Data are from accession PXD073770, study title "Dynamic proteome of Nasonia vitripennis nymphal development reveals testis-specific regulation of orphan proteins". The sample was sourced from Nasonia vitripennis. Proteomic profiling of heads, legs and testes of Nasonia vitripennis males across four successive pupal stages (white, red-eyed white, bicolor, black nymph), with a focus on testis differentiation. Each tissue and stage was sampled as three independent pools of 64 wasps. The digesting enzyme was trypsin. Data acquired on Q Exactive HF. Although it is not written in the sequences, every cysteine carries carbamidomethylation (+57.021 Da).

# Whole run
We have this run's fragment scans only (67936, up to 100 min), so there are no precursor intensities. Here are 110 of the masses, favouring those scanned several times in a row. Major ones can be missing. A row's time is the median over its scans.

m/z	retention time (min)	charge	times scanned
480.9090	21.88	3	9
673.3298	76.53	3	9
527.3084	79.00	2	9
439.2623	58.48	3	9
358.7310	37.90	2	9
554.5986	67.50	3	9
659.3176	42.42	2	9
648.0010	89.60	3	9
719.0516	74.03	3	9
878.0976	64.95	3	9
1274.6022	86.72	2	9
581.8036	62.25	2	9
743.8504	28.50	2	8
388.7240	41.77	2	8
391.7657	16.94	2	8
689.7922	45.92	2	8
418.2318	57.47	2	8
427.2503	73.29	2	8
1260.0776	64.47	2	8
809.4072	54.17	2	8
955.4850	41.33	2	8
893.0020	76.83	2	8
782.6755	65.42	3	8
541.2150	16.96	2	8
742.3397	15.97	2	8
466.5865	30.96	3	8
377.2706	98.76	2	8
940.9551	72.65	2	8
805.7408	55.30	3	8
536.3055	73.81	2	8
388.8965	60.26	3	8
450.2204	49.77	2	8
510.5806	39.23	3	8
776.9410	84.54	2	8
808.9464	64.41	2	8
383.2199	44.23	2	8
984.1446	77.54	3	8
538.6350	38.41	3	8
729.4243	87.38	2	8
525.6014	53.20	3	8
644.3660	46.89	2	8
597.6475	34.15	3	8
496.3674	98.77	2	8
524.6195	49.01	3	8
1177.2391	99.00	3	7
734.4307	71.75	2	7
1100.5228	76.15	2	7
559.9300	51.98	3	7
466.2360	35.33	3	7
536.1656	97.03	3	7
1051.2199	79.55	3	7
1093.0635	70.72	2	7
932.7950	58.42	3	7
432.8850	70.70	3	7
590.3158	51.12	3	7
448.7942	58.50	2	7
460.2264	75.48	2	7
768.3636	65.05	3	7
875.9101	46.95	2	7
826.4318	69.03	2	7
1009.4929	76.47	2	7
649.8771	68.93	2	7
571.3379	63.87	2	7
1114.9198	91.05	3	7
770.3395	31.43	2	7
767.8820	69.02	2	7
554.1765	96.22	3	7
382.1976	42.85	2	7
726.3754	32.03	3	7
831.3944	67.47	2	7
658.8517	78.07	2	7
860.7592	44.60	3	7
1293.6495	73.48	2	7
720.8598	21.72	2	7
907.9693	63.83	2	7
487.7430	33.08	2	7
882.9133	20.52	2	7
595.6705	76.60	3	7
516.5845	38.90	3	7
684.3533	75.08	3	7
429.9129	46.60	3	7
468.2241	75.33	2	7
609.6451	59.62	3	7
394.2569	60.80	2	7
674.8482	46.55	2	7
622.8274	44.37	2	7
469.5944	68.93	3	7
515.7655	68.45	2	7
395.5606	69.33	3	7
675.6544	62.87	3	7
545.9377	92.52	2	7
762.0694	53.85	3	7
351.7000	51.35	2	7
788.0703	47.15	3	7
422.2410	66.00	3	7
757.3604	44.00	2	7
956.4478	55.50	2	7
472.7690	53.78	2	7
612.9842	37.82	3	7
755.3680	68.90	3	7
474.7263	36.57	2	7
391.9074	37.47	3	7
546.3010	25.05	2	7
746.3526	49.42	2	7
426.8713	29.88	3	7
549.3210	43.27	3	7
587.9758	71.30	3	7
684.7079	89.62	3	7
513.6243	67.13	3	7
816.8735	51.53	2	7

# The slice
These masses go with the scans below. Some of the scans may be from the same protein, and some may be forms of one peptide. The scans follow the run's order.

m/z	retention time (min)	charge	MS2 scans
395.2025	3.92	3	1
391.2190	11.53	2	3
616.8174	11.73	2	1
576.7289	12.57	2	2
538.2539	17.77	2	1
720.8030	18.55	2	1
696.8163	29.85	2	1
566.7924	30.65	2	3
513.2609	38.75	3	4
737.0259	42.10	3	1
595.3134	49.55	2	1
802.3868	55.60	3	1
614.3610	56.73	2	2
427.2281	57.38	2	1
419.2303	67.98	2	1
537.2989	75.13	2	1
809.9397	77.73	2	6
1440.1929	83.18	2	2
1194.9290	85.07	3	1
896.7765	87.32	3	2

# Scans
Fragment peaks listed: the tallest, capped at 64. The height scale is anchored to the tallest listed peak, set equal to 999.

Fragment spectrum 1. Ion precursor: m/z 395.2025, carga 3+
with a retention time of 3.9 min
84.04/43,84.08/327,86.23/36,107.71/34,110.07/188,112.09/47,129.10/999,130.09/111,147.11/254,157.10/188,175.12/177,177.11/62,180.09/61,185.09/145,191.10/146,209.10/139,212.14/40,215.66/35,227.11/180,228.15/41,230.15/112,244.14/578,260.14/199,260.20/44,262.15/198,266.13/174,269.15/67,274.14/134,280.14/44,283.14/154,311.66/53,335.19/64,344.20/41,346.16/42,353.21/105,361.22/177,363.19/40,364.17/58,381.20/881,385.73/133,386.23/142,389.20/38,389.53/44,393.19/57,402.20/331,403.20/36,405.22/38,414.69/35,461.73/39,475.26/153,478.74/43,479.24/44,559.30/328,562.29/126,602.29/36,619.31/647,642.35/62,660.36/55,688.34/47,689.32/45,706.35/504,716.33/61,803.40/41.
Marked peaks: 175.12 -> y1+, 262.15 -> y2+, 361.22 -> y3+, 475.26 -> y4+, 562.29 -> y5+, 619.31 -> y6+, 706.35 -> y7+, 803.40 -> y8+, 402.20 -> y8++, 244.14 -> b2+, 381.20 -> b3+, 191.10 -> b3++, 283.14 -> b5++, 311.66 -> b6++, 461.73 -> b9++, 602.29 -> y6-NH3+, 688.34 -> y7-H2O+, 689.32 -> y7-NH3+, 393.19 -> y8-H2O++, 227.11 -> b2-NH3+, 363.19 -> b3-H2O+, 364.17 -> b3-NH3+, 274.14 -> b5-H2O++, 353.21 -> a3+, 389.20 -> precursor-H2O+++, 389.53 -> precursor-NH3+++, 157.10 -> int(PS-CO), 185.09 -> int(PS), 110.07 -> imm. H, 112.09 -> imm. R-NH3
Best candidate: SRHPSGSNVSR
Match probability: 99%
Protein: Diacylglycerol kinase (A0A7M7H7D2)

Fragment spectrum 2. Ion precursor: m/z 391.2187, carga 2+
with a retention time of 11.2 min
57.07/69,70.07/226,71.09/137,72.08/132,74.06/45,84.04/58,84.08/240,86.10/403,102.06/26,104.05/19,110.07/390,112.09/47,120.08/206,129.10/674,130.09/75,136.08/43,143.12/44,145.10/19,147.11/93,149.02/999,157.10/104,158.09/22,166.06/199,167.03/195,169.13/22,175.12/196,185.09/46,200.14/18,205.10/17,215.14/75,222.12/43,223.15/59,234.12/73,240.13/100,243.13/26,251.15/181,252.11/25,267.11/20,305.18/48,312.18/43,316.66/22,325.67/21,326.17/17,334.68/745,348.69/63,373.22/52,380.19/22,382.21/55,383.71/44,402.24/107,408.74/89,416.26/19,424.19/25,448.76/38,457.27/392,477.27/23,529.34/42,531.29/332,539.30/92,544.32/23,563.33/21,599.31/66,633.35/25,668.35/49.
Marked peaks: 175.12 -> y1+, 531.29 -> y5+, 668.35 -> y6+, 334.68 -> y6++, 251.15 -> b2+, 240.13 -> b4++, 158.09 -> y1-NH3+, 325.67 -> y6-H2O++, 326.17 -> y6-NH3++, 223.15 -> a2+, 382.21 -> precursor-H2O++, 86.10 -> imm. L/I, 110.07 -> imm. H, 112.09 -> imm. R-NH3
Best candidate: LHLDGAR
Match probability: 40%
Next best: something else (60%)
Protein: Aromatic amino acid beta-eliminating lyase/threonine aldolase domain-containing protein (A0A7M7PX91), if the peptide is right

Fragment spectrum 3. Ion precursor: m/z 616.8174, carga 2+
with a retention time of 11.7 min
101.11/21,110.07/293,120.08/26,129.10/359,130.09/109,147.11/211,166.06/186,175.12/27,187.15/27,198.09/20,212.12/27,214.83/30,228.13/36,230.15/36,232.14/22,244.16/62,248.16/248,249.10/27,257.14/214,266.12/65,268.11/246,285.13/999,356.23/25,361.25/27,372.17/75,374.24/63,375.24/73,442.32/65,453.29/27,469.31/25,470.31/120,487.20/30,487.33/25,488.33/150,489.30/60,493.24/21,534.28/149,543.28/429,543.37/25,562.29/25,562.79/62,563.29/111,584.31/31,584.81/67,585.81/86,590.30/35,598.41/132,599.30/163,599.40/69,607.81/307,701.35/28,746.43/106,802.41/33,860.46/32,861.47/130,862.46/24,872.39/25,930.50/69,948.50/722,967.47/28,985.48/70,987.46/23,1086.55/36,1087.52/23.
Marked peaks: 147.11 -> y1+, 248.16 -> y2+, 361.25 -> y3+, 489.30 -> y4+, 746.43 -> y6+, 861.47 -> y7+, 948.50 -> y8+, 543.28 -> y9++, 285.13 -> b2+, 372.17 -> b3+, 487.20 -> b4+, 872.39 -> b7+, 985.48 -> b8+, 493.24 -> b8++, 129.10 -> y1-H2O+, 130.09 -> y1-NH3+, 230.15 -> y2-H2O+, 930.50 -> y8-H2O+, 534.28 -> y9-H2O++, 967.47 -> b8-H2O+, 257.14 -> a2+, 607.81 -> precursor-H2O++, 101.11 -> imm. K, 110.07 -> imm. H, 120.08 -> imm. F
Best candidate: FHSDKEQLTK
Match probability: 99%
Protein: Diacylglycerol kinase (A0A7M7H7D2)

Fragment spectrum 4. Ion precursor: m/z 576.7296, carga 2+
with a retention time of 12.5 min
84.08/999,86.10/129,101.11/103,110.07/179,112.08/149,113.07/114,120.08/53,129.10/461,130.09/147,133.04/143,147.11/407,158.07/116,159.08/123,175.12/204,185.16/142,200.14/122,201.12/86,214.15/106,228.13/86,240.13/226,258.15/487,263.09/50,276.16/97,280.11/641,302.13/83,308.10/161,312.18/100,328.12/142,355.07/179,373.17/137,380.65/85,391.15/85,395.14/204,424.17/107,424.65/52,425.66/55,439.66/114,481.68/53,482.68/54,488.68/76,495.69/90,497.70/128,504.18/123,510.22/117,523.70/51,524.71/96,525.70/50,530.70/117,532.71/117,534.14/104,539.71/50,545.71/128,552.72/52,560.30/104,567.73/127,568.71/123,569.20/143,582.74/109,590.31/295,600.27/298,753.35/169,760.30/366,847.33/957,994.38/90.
Marked peaks: none
Best candidate: unidentified

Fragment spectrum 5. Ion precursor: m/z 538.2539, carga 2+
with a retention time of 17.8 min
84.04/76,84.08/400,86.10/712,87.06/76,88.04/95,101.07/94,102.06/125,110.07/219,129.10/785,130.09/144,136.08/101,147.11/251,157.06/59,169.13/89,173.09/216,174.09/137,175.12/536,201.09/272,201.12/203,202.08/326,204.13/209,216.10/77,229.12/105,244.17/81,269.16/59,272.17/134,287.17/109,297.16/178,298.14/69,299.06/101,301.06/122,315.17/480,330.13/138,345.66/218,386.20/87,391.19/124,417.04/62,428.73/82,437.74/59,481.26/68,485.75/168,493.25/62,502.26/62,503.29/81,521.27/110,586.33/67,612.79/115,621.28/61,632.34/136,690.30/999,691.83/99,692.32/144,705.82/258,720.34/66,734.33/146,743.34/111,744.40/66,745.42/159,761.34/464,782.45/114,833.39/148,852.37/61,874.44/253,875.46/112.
Marked peaks: 175.12 -> y1+, 391.19 -> y3+, 690.30 -> y6+, 345.66 -> y6++, 761.34 -> y7+, 202.08 -> b2+, 315.17 -> b3+, 386.20 -> b4+, 743.34 -> y7-H2O+, 297.16 -> b3-H2O+, 298.14 -> b3-NH3+, 87.06 -> a1+, 174.09 -> a2+, 287.17 -> a3+, 201.12 -> int(SL), 84.04 -> imm. E-H2O, 86.10 -> imm. L/I, 88.04 -> imm. D, 102.06 -> imm. E
Best candidate: NSLAPSDSER
Match probability: 99%
Protein: Diacylglycerol kinase (A0A7M7H7D2)

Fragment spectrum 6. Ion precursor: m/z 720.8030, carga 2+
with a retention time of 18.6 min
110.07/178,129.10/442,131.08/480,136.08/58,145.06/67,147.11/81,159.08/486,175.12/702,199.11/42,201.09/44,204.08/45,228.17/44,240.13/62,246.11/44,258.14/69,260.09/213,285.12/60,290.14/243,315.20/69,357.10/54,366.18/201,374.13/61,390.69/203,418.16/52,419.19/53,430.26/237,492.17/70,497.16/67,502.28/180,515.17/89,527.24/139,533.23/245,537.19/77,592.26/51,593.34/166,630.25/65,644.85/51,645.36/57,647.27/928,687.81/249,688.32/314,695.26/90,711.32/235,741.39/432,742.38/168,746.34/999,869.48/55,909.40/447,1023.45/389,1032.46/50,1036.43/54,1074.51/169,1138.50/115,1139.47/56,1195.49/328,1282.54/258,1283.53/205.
Marked peaks: 175.12 -> y1+, 290.14 -> y2+, 419.19 -> y3+, 533.23 -> y4+, 647.27 -> y5+, 746.34 -> y6+, 909.40 -> y7+, 1023.45 -> y8+, 1195.49 -> y10+, 159.08 -> b2+, 246.11 -> b3+, 418.16 -> b5+, 695.26 -> b7+, 285.12 -> b4-H2O+, 515.17 -> b6-NH3+, 131.08 -> a2+, 145.06 -> int(SG), 260.09 -> int(SGD), 374.13 -> int(SGDN), 136.08 -> imm. Y
Best candidate: SASGDNYVNNEDR
Match probability: 99%
Protein: Diacylglycerol kinase (A0A7M7H7D2)

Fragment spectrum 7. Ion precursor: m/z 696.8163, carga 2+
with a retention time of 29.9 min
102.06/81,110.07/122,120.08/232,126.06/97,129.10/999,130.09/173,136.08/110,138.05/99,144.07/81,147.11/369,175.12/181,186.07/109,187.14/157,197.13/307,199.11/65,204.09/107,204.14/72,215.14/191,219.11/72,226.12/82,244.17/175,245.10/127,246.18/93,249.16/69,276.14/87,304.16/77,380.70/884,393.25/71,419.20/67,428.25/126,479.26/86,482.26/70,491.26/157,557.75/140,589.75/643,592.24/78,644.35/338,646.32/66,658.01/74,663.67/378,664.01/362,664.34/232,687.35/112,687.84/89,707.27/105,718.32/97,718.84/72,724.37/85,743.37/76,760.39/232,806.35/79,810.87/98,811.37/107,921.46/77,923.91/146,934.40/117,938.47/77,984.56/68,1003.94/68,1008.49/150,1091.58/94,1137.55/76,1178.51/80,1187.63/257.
Marked peaks: 175.12 -> y1+, 592.24 -> y5+, 707.27 -> y6+, 806.35 -> y7+, 934.40 -> y8+, 1178.51 -> y10+, 589.75 -> y10++, 215.14 -> b2+, 557.75 -> y10-CH4SO++, 197.13 -> b2-H2O+, 187.14 -> a2+, 102.06 -> imm. E
Best candidate: TIPM[Oxidation]QVDGEACR
Match probability: 99%
Protein: Diacylglycerol kinase (A0A7M7H7D2)

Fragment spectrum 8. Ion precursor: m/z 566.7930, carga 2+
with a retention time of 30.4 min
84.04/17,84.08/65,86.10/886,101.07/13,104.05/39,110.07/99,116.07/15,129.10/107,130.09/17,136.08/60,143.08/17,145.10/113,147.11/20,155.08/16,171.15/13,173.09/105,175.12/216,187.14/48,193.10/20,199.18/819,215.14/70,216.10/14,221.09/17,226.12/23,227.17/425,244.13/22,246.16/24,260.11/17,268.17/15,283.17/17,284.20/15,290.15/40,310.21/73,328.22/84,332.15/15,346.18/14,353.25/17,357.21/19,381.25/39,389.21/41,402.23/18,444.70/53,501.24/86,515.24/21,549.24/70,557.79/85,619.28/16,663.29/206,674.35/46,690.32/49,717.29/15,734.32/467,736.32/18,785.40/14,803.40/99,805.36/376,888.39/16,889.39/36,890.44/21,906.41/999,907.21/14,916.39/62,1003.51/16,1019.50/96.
Marked peaks: 175.12 -> y1+, 290.15 -> y2+, 389.21 -> y3+, 549.24 -> y4+, 663.29 -> y5+, 332.15 -> y5++, 734.32 -> y6+, 805.36 -> y7+, 906.41 -> y8+, 1019.50 -> y9+, 227.17 -> b2+, 328.22 -> b3+, 888.39 -> y8-H2O+, 889.39 -> y8-NH3+, 444.70 -> y8-H2O++, 501.24 -> y9-H2O++, 310.21 -> b3-H2O+, 381.25 -> b4-H2O+, 199.18 -> a2+, 557.79 -> precursor-H2O++, 143.08 -> int(AA), 145.10 -> int(TA-CO), 155.08 -> int(TA-H2O), 173.09 -> int(TA), 187.14 -> int(LT-CO), 215.14 -> int(LT), 226.12 -> int(TAA-H2O), 244.13 -> int(TAA), 260.11 -> int(CV), 357.21 -> int(LTAA), 86.10 -> imm. L/I
Best candidate: ILTAANCVDR
Match probability: 99%
Protein: Peptidase S1 domain-containing protein (100114610, A0A7M7IQW6)

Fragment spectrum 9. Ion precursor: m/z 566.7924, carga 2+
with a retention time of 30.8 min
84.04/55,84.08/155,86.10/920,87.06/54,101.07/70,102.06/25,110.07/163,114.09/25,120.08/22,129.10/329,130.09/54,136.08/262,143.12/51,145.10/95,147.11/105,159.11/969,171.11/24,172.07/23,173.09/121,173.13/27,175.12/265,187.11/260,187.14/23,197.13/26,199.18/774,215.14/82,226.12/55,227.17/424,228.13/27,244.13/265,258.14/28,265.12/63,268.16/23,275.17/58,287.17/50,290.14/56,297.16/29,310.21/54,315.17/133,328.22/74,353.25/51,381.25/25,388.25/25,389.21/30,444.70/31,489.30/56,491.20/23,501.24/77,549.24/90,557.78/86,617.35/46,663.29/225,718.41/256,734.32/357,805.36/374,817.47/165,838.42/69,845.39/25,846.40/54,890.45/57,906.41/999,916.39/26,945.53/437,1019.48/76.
Same precursor as scan 8 and at about the same time. Recurring here: that scan's y1+, y2+, y3+, y4+, y5+, y6+, y7+ and y8+.
Marked peaks: 175.12 -> y1+, 290.14 -> y2+, 389.21 -> y3+, 549.24 -> y4+, 663.29 -> y5+, 734.32 -> y6+, 805.36 -> y7+, 906.41 -> y8+, 227.17 -> b2+, 328.22 -> b3+, 444.70 -> y8-H2O++, 501.24 -> y9-H2O++, 310.21 -> b3-H2O+, 381.25 -> b4-H2O+, 199.18 -> a2+, 557.78 -> precursor-H2O++, 145.10 -> int(TA-CO), 173.09 -> int(TA), 187.14 -> int(LT-CO), 197.13 -> int(LT-H2O), 215.14 -> int(LT), 226.12 -> int(TAA-H2O), 244.13 -> int(TAA), 86.10 -> imm. L/I, 87.06 -> imm. N
Best candidate: ILTAANCVDR
Match probability: 99%
Protein: Peptidase S1 domain-containing protein (100114610, A0A7M7IQW6)

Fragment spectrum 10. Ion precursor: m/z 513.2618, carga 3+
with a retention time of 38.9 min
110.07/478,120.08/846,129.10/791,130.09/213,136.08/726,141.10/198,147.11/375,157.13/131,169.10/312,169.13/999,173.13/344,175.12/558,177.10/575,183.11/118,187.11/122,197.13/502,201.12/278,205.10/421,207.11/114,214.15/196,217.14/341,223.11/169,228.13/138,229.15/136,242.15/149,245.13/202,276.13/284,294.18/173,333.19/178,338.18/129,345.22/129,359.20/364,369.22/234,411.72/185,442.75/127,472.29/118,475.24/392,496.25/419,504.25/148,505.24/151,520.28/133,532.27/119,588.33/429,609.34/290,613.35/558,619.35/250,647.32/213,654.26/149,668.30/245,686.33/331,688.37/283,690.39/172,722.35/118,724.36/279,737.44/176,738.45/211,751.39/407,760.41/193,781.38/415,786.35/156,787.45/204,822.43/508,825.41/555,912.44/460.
Marked peaks: 175.12 -> y1+, 472.29 -> y4+, 619.35 -> y5+, 690.39 -> y6+, 787.45 -> y7+, 442.75 -> y8++, 654.26 -> b5+, 228.13 -> y4-NH3++, 110.07 -> imm. H, 120.08 -> imm. F
Best candidate: MQHEQPPAFISPR
Match probability: 75%
Next best: something else (25%)
Protein: Diacylglycerol kinase (A0A7M7H7D2), if the peptide is right

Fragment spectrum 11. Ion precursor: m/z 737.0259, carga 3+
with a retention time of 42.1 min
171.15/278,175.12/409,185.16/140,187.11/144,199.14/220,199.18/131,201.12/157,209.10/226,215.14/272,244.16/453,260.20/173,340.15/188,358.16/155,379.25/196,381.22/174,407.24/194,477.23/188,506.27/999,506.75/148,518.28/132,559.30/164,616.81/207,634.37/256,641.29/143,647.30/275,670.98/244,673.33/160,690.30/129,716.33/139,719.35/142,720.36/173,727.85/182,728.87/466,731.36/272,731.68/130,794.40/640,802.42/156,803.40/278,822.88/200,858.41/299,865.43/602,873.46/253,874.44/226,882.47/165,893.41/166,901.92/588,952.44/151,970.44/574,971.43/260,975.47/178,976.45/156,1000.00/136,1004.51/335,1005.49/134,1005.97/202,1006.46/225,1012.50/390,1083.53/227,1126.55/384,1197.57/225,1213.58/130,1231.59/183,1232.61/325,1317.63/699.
Marked peaks: 175.12 -> y1+, 506.27 -> y4+, 634.37 -> y5+, 794.40 -> y6+, 865.43 -> y7+, 1012.50 -> y8+, 506.75 -> y8++, 1126.55 -> y9+, 822.88 -> y14++, 858.41 -> y15++, 901.92 -> y16++, 647.30 -> y17+++, 1005.97 -> y18++, 670.98 -> y18+++, 199.14 -> b2+, 407.24 -> b4+, 970.44 -> b10+, 1083.53 -> b11+, 1197.57 -> b12+, 893.41 -> y16-NH3++, 952.44 -> b10-H2O+, 171.15 -> a2+, 379.25 -> a4+, 731.36 -> precursor-NH3+++, 209.10 -> int(AH)
Best candidate: VVAHSACTSGLNFACKPSFR
Match probability: 99%
Protein: Diacylglycerol kinase (A0A7M7H7D2)
Further peaks fit a co-eluting peptide: EIDIMNQLHHPK, charge 2, m/z 737.88; its peaks: 244.16 -> y2+, 358.16 -> b3+, 381.22 -> y3+, 518.28 -> y4+, 716.33 -> b6+, 1004.51 -> y8+, 1231.59 -> b10+

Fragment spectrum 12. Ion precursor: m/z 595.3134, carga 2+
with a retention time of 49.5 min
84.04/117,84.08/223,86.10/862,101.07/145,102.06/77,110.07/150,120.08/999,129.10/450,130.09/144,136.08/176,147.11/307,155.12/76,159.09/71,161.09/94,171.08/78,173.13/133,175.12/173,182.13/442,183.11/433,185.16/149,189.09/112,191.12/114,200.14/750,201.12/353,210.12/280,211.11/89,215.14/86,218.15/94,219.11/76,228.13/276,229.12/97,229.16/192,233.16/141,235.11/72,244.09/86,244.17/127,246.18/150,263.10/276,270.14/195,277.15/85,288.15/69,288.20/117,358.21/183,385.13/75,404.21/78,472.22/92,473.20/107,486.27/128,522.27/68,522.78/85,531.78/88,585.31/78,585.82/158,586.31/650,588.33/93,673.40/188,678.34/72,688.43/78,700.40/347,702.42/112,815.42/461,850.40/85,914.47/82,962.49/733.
Marked peaks: 147.11 -> y1+, 244.17 -> y2+, 486.27 -> y5+, 700.40 -> y7+, 815.42 -> y8+, 962.49 -> y9+, 228.13 -> b2+, 129.10 -> y1-H2O+, 130.09 -> y1-NH3+, 522.27 -> y10-H2O++, 210.12 -> b2-H2O+, 211.11 -> b2-NH3+, 472.22 -> b4-H2O+, 473.20 -> b4-NH3+, 101.07 -> a1+, 200.14 -> a2+, 586.31 -> precursor-H2O++, 201.12 -> int(DL-CO), 215.14 -> int(LT), 229.12 -> int(DL), 235.11 -> int(FD-CO), 263.10 -> int(FD), 84.04 -> imm. Q-NH3, 84.08 -> imm. K-NH3, 86.10 -> imm. L/I, 120.08 -> imm. F, 522.78 -> y10-H2O++ 13C
Best candidate: QVFDLTQGGPK
Match probability: 99%
Protein: Diacylglycerol kinase (A0A7M7H7D2)

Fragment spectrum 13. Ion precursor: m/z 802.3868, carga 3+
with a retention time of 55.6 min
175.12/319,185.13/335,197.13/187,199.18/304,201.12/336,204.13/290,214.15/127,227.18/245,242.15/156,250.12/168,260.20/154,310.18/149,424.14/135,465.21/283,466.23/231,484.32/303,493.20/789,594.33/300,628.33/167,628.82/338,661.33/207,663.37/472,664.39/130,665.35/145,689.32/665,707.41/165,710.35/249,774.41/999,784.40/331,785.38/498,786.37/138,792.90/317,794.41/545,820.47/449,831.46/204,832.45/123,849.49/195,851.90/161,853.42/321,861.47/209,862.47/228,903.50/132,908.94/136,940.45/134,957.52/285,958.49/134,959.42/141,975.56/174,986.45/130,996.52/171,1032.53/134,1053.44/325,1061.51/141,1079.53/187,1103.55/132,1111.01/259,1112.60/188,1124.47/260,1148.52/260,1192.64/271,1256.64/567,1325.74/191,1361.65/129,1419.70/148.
Marked peaks: 204.13 -> y2+, 466.23 -> y4+, 594.33 -> y5+, 707.41 -> y6+, 996.52 -> y9+, 1256.64 -> y11+, 628.82 -> y11++, 1419.70 -> y12+, 710.35 -> y12++, 853.42 -> y15++, 1111.01 -> y21++, 185.13 -> b2+, 242.15 -> b3+, 986.45 -> b11+, 832.45 -> y8-NH3+, 1192.64 -> y11-CH4SO+, 908.94 -> y16-NH3++, 214.15 -> a3+
Best candidate: LAGGSDAQTGQYPYM[Oxidation]AAIKFDGK
Match probability: 99%
Protein: Peptidase S1 domain-containing protein (100114610, A0A7M7IQW6)

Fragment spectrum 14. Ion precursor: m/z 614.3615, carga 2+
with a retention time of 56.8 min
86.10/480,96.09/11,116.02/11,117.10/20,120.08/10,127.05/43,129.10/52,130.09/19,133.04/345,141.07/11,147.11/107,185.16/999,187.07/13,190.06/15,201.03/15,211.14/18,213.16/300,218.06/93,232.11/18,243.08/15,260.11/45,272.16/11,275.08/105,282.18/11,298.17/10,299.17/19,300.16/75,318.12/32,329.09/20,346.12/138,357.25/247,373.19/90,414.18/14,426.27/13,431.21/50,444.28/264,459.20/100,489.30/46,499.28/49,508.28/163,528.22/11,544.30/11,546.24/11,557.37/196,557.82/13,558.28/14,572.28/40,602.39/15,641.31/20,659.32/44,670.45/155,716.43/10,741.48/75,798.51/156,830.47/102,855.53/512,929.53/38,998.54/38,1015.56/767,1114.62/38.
Marked peaks: 147.11 -> y1+, 357.25 -> y3+, 444.28 -> y4+, 557.37 -> y5+, 670.45 -> y6+, 741.48 -> y7+, 798.51 -> y8+, 855.53 -> y9+, 1015.56 -> y10+, 508.28 -> y10++, 1114.62 -> y11+, 213.16 -> b2+, 373.19 -> b3+, 558.28 -> b6+, 129.10 -> y1-H2O+, 130.09 -> y1-NH3+, 426.27 -> y4-H2O+, 998.54 -> y10-NH3+, 499.28 -> y10-H2O++, 185.16 -> a2+, 190.06 -> int(CG-CO), 211.14 -> int(PI), 218.06 -> int(CG), 232.11 -> int(VC-CO), 260.11 -> int(VC), 275.08 -> int(CGG), 298.17 -> int(ISP), 299.17 -> int(GGAI), 346.12 -> int(CGGA), 86.10 -> imm. L/I, 133.04 -> imm. C(cam)
Best candidate: LVCGGAIISPIK
Match probability: 99%
Protein: Peptidase S1 domain-containing protein (100114610, A0A7M7IQW6)
Further peaks fit a co-eluting peptide: ADLVNNLGTIAK, charge 2, m/z 614.85; its peaks: 187.07 -> b2+, 300.16 -> b3+, 489.30 -> y5+, 602.39 -> y6+, 716.43 -> y7+, 830.47 -> y8+, 929.53 -> y9+

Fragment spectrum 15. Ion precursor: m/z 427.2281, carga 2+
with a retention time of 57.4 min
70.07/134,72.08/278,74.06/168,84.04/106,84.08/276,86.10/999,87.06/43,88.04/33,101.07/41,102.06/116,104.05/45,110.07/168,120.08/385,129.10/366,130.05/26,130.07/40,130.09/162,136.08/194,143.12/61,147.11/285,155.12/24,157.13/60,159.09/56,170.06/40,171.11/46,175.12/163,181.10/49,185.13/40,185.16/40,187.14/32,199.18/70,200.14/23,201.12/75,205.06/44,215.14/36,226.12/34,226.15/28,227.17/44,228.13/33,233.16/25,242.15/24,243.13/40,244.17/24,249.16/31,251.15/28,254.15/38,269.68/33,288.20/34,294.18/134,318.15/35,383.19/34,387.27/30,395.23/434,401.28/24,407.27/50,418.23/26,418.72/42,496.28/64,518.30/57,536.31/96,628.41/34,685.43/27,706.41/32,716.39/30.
Marked peaks: 147.11 -> y1+, 294.18 -> y2+, 407.27 -> y3+, 536.31 -> y4+, 706.41 -> y6+, 205.06 -> b2+, 318.15 -> b3+, 129.10 -> y1-H2O+, 130.09 -> y1-NH3+, 518.30 -> y4-H2O+, 254.15 -> b3-CH4SO+, 383.19 -> b4-CH4SO+, 496.28 -> b5-CH4SO+, 395.23 -> precursor-CH4SO++, 418.72 -> precursor-NH3++, 84.04 -> imm. E-H2O, 84.08 -> imm. K-NH3, 86.10 -> imm. L/I, 102.06 -> imm. E, 104.05 -> imm. M, 120.08 -> imm. F
Best candidate: M[Oxidation]GLELFK
Match probability: 99%
Protein: Diacylglycerol kinase (A0A7M7H7D2)

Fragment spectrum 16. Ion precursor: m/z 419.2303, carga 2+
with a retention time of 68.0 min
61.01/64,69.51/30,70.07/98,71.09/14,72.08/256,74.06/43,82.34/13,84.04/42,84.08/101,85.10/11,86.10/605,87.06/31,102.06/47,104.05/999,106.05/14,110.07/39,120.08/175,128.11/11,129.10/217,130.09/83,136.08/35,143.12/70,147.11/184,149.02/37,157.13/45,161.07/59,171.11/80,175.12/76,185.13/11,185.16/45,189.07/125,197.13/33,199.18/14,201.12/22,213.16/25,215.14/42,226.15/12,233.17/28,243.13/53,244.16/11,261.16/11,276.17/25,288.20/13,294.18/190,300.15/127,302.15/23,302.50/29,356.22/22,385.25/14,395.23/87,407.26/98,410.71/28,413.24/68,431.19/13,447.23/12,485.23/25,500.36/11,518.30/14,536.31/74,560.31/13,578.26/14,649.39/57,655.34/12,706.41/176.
Relative to scan 15, this peptide measures about 16.00 Da lighter. Shared peaks include scan 15's y1+, y2+, y3+, y4+ and y6+. Shifted by that mass: that scan's b2+ to 189.07, b3+ to 302.15.
Marked peaks: 147.11 -> y1+, 294.18 -> y2+, 407.26 -> y3+, 536.31 -> y4+, 649.39 -> y5+, 706.41 -> y6+, 189.07 -> b2+, 302.15 -> b3+, 431.19 -> b4+, 129.10 -> y1-H2O+, 130.09 -> y1-NH3+, 276.17 -> y2-H2O+, 518.30 -> y4-H2O+, 161.07 -> a2+, 410.71 -> precursor-NH3++, 143.12 -> int(GL-CO), 171.11 -> int(GL), 215.14 -> int(LE-CO), 233.17 -> int(LF-CO), 243.13 -> int(LE), 261.16 -> int(LF), 300.15 -> int(GLE), 356.22 -> int(LEL), 413.24 -> int(GLEL), 84.04 -> imm. E-H2O, 84.08 -> imm. K-NH3, 86.10 -> imm. L/I, 102.06 -> imm. E, 104.05 -> imm. M, 120.08 -> imm. F
Best candidate: MGLELFK
Match probability: 99%
Protein: Diacylglycerol kinase (A0A7M7H7D2)

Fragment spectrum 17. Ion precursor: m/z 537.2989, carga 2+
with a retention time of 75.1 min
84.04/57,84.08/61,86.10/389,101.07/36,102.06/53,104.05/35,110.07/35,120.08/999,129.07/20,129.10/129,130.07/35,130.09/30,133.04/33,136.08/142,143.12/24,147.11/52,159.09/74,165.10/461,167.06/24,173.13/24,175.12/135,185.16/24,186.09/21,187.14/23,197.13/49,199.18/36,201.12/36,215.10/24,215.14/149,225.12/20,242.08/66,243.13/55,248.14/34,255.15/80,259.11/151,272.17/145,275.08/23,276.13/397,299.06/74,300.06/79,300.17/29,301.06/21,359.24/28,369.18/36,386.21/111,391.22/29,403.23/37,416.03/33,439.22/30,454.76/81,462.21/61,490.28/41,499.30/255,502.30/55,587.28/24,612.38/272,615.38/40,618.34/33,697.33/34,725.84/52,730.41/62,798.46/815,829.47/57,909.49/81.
Marked peaks: 175.12 -> y1+, 272.17 -> y2+, 386.21 -> y3+, 499.30 -> y4+, 612.38 -> y5+, 798.46 -> y6+, 276.13 -> b2+, 462.21 -> b3+, 255.15 -> y2-NH3+, 369.18 -> y3-NH3+, 391.22 -> y6-NH3++, 909.49 -> y7-NH3+, 259.11 -> b2-NH3+, 248.14 -> a2+, 300.17 -> int(WL), 84.04 -> imm. Q-NH3, 86.10 -> imm. L/I, 101.07 -> imm. Q, 120.08 -> imm. F, 159.09 -> imm. W
Best candidate: FQWLLNPR
Match probability: 99%
Protein: Diacylglycerol kinase (A0A7M7H7D2)
Further peaks fit a co-eluting peptide: EIVDLVLDR, charge 2, m/z 536.30; its peaks: 243.13 -> b2+, 403.23 -> y3+, 502.30 -> y4+, 615.38 -> y5+, 730.41 -> y6+, 829.47 -> y7+

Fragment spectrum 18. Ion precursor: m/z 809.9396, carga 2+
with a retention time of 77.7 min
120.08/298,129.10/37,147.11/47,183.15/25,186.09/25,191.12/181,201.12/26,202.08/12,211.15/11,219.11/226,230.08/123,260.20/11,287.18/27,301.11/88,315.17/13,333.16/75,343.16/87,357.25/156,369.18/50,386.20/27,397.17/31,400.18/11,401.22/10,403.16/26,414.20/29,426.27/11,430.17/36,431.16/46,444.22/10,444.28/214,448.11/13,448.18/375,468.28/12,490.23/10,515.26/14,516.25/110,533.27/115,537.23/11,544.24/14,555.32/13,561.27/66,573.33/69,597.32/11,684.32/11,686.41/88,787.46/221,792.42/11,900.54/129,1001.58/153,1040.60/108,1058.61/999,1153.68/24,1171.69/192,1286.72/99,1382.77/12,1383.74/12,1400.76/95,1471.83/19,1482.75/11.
Marked peaks: 147.11 -> y1+, 260.20 -> y2+, 357.25 -> y3+, 444.28 -> y4+, 573.33 -> y5+, 686.41 -> y6+, 787.46 -> y7+, 900.54 -> y8+, 1001.58 -> y9+, 1058.61 -> y10+, 1171.69 -> y11+, 1286.72 -> y12+, 1400.76 -> y13+, 219.11 -> b2+, 333.16 -> b3+, 448.18 -> b4+, 561.27 -> b5+, 129.10 -> y1-H2O+, 426.27 -> y4-H2O+, 555.32 -> y5-H2O+, 1040.60 -> y10-H2O+, 1153.68 -> y11-H2O+, 1383.74 -> y13-NH3+, 430.17 -> b4-H2O+, 431.16 -> b4-NH3+, 544.24 -> b5-NH3+, 191.12 -> a2+, 533.27 -> a5+, 183.15 -> int(PI-CO), 186.09 -> int(AN), 202.08 -> int(ND-CO), 211.15 -> int(PI), 230.08 -> int(ND), 301.11 -> int(AND), 343.16 -> int(NDI), 400.18 -> int(NDIG), 414.20 -> int(ANDI), 120.08 -> imm. F
Best candidate: FANDIGTITLESPIK
Match probability: 99%
Protein: Peptidase S1 domain-containing protein (100114610, A0A7M7IQW6)

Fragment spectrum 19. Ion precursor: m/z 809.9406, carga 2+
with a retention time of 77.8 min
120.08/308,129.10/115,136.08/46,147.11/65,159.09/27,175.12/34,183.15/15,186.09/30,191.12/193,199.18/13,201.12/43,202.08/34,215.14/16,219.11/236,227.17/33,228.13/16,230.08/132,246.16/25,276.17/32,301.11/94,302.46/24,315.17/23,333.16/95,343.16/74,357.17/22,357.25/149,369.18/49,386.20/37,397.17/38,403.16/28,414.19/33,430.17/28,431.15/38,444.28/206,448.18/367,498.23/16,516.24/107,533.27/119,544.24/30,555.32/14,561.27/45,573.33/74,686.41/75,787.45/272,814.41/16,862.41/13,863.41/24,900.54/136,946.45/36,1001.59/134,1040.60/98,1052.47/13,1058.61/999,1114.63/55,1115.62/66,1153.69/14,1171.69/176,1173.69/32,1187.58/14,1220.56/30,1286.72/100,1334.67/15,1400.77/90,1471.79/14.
The same precursor as scan 18 and at about the same time. Shared peaks include that scan's y6+, y7+, y8+, y9+, y10+, y11+, y12+ and y13+.
Marked peaks: 147.11 -> y1+, 357.25 -> y3+, 444.28 -> y4+, 686.41 -> y6+, 787.45 -> y7+, 900.54 -> y8+, 1001.59 -> y9+, 1058.61 -> y10+, 1171.69 -> y11+, 1286.72 -> y12+, 1400.77 -> y13+, 1471.79 -> y14+, 219.11 -> b2+, 333.16 -> b3+, 448.18 -> b4+, 561.27 -> b5+, 129.10 -> y1-H2O+, 555.32 -> y5-H2O+, 1040.60 -> y10-H2O+, 1153.69 -> y11-H2O+, 430.17 -> b4-H2O+, 431.15 -> b4-NH3+, 544.24 -> b5-NH3+, 814.41 -> b8-H2O+, 191.12 -> a2+, 533.27 -> a5+, 186.09 -> int(AN), 202.08 -> int(ND-CO), 215.14 -> int(TI), 230.08 -> int(ND), 301.11 -> int(AND), 343.16 -> int(NDI), 414.19 -> int(ANDI), 120.08 -> imm. F
Best candidate: FANDIGTITLESPIK
Match probability: 99%
Protein: Peptidase S1 domain-containing protein (100114610, A0A7M7IQW6)

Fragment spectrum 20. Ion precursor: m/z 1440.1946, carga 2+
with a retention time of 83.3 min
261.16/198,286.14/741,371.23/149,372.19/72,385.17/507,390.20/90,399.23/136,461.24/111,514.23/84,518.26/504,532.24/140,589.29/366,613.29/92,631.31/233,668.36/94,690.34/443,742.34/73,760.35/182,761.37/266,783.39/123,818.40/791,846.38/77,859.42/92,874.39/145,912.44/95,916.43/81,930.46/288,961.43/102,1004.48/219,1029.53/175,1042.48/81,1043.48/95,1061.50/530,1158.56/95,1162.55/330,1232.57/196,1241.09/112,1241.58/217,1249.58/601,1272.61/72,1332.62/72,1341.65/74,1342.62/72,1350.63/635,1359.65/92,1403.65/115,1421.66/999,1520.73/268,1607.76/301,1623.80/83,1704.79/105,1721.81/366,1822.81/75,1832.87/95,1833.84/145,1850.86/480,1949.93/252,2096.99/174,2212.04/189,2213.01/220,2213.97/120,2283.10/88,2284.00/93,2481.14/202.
Marked peaks: 261.16 -> y2+, 390.20 -> y3+, 461.24 -> y4+, 518.26 -> y5+, 589.29 -> y6+, 690.34 -> y7+, 761.37 -> y8+, 818.40 -> y9+, 1004.48 -> y10+, 1061.50 -> y11+, 1162.55 -> y12+, 1249.58 -> y13+, 1350.63 -> y14+, 1421.66 -> y15+, 1520.73 -> y16+, 1607.76 -> y17+, 1721.81 -> y18+, 1850.86 -> y19+, 1949.93 -> y20+, 2096.99 -> y21+, 2481.14 -> y25+, 1241.09 -> y25++, 286.14 -> b3+, 399.23 -> b4+, 668.36 -> b7+, 783.39 -> b8+, 930.46 -> b9+, 1029.53 -> b10+, 1158.56 -> b11+, 1272.61 -> b12+, 1359.65 -> b13+, 372.19 -> y3-H2O+, 1043.48 -> y11-H2O+, 1332.62 -> y14-H2O+, 1403.65 -> y15-H2O+, 1704.79 -> y18-NH3+, 912.44 -> b9-H2O+, 1342.62 -> b13-NH3+, 371.23 -> a4+, 385.17 -> int(PTAD), 532.24 -> int(PTADF), 631.31 -> int(PTADFV), 1241.58 -> y25++ 13C
Best candidate: AVDLPTADFVENSVATSTGWGATAGAENK
Match probability: 99%
Protein: Peptidase S1 domain-containing protein (100114610, A0A7M7IQW6)

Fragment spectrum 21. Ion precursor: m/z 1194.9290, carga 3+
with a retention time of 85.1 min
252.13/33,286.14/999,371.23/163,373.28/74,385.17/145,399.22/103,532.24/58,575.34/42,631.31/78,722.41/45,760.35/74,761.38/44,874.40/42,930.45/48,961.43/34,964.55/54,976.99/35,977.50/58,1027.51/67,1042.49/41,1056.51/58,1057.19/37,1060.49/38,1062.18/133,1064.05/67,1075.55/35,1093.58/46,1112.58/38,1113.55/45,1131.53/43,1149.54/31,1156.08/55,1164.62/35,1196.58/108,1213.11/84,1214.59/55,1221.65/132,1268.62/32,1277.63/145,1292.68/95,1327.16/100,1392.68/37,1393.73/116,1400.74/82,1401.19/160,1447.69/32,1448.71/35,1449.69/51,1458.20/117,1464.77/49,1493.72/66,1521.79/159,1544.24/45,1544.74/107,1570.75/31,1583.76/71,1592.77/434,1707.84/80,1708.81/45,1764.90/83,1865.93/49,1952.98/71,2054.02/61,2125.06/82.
Against scan 20, this peptide measures about 703.39 Da heavier. Shared peaks include that scan's b3+, b4+ and b9+. Moved by the same mass: scan 20's y2+ to 964.55 (y8+ here), y3+ to 1093.58 (y9+ here), y4+ to 1164.62 (y10+ here), y5+ to 1221.65 (y11+ here), y6+ to 1292.68 (y12+ here).
Marked peaks: 373.28 -> y3+, 575.34 -> y5+, 722.41 -> y6+, 964.55 -> y8+, 1093.58 -> y9+, 1164.62 -> y10+, 1221.65 -> y11+, 1292.68 -> y12+, 1393.73 -> y13+, 1464.77 -> y14+, 1521.79 -> y15+, 1707.84 -> y16+, 1764.90 -> y17+, 1865.93 -> y18+, 1952.98 -> y19+, 976.99 -> y19++, 2054.02 -> y20+, 1027.51 -> y20++, 2125.06 -> y21+, 1112.58 -> y22++, 1156.08 -> y23++, 1213.11 -> y24++, 1277.63 -> y25++, 1327.16 -> y26++, 1458.20 -> y28++, 1493.72 -> y29++, 1544.24 -> y30++, 1592.77 -> y31++, 286.14 -> b3+, 399.22 -> b4+, 930.45 -> b9+, 1268.62 -> y25-H2O++, 1449.69 -> y28-NH3++, 1583.76 -> y31-H2O++, 371.23 -> a4+, 385.17 -> int(PTAD), 532.24 -> int(PTADF), 631.31 -> int(PTADFV), 977.50 -> y19++ 13C, 1544.74 -> y30++ 13C
Best candidate: AVDLPTADFVENSVATSTGWGATAGAENKFSDLLK
Match probability: 99%
Protein: Peptidase S1 domain-containing protein (100114610, A0A7M7IQW6)

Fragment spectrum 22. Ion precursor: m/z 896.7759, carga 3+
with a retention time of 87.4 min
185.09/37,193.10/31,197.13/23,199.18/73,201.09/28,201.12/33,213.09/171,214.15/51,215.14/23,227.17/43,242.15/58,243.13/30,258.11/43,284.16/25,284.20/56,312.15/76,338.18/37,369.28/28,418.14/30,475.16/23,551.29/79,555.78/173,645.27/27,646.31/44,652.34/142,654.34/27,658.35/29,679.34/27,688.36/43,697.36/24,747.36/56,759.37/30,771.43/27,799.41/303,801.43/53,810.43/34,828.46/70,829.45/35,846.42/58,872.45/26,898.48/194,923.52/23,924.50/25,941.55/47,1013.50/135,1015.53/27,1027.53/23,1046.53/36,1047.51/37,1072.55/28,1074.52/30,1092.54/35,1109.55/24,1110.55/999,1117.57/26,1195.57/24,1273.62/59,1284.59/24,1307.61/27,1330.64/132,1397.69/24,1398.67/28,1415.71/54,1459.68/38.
Marked peaks: 338.18 -> y2+, 551.29 -> y4+, 652.34 -> y5+, 799.41 -> y6+, 898.48 -> y7+, 1013.50 -> y8+, 1110.55 -> y9+, 555.78 -> y9++, 1273.62 -> y10+, 1330.64 -> y11+, 1459.68 -> y12+, 227.17 -> b2+, 284.20 -> b3+, 771.43 -> b7+, 828.46 -> b8+, 941.55 -> b9+, 1415.71 -> b14+, 1092.54 -> y9-H2O+, 1397.69 -> b14-H2O+, 199.18 -> a2+, 185.09 -> int(PD-CO), 201.09 -> int(AE), 201.12 -> int(IS), 213.09 -> int(PD), 258.11 -> int(AEG), 312.15 -> int(PDV), 418.14 -> int(GCAE)
Best candidate: LIGISTWGIGCAEGYPDVFTNVYR
Match probability: 99%
Protein: Peptidase S1 domain-containing protein (100114610, A0A7M7IQW6)

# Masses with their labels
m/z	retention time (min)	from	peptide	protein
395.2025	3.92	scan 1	SRHPSGSNVSR	Diacylglycerol kinase (A0A7M7H7D2)
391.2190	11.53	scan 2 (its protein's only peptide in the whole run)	LHLDGAR (only a guess)	Aromatic amino acid beta-eliminating lyase/threonine aldolase domain-containing protein (A0A7M7PX91), if the peptide is right (rests on one peptide)
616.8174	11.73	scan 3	FHSDKEQLTK	Diacylglycerol kinase (A0A7M7H7D2)
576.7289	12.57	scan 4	unlabelled	-
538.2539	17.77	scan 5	NSLAPSDSER	Diacylglycerol kinase (A0A7M7H7D2)
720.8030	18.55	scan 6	SASGDNYVNNEDR	Diacylglycerol kinase (A0A7M7H7D2)
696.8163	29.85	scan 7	TIPM[Oxidation]QVDGEACR	Diacylglycerol kinase (A0A7M7H7D2)
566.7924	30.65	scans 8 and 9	ILTAANCVDR	Peptidase S1 domain-containing protein (A0A7M7IQW6)
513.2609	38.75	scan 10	MQHEQPPAFISPR (uncertain)	Diacylglycerol kinase (A0A7M7H7D2), if the peptide is right
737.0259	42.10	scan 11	VVAHSACTSGLNFACKPSFR	Diacylglycerol kinase (A0A7M7H7D2)
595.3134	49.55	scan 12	QVFDLTQGGPK	Diacylglycerol kinase (A0A7M7H7D2)
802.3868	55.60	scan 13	LAGGSDAQTGQYPYM[Oxidation]AAIKFDGK	Peptidase S1 domain-containing protein (A0A7M7IQW6)
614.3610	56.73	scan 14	LVCGGAIISPIK	Peptidase S1 domain-containing protein (A0A7M7IQW6)
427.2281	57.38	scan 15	M[Oxidation]GLELFK	Diacylglycerol kinase (A0A7M7H7D2)
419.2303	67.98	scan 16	MGLELFK	Diacylglycerol kinase (A0A7M7H7D2)
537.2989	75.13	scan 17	FQWLLNPR	Diacylglycerol kinase (A0A7M7H7D2)
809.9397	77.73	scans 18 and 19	FANDIGTITLESPIK	Peptidase S1 domain-containing protein (A0A7M7IQW6)
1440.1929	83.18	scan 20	AVDLPTADFVENSVATSTGWGATAGAENK	Peptidase S1 domain-containing protein (A0A7M7IQW6)
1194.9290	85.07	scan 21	AVDLPTADFVENSVATSTGWGATAGAENKFSDLLK	Peptidase S1 domain-containing protein (A0A7M7IQW6)
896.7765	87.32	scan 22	LIGISTWGIGCAEGYPDVFTNVYR	Peptidase S1 domain-containing protein (A0A7M7IQW6)

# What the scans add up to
- Scans 1, 3, 5, 6, 7, 11, 12, 15, 16 and 17: 9 peptides of Diacylglycerol kinase (A0A7M7H7D2). These scans cover residues 506-525, 687-712, 962-973, 1025-1034, 1167-1187 and 1190-1202 of its 1400 residues. Scan 10 may belong here too.
- Scans 8, 9, 13, 14, 18, 19, 20, 21 and 22: 7 peptides of Peptidase S1 domain-containing protein (100114610, A0A7M7IQW6). These scans cover residues 27-71, 119-133, 140-174 and 230-253 of its 262 residues.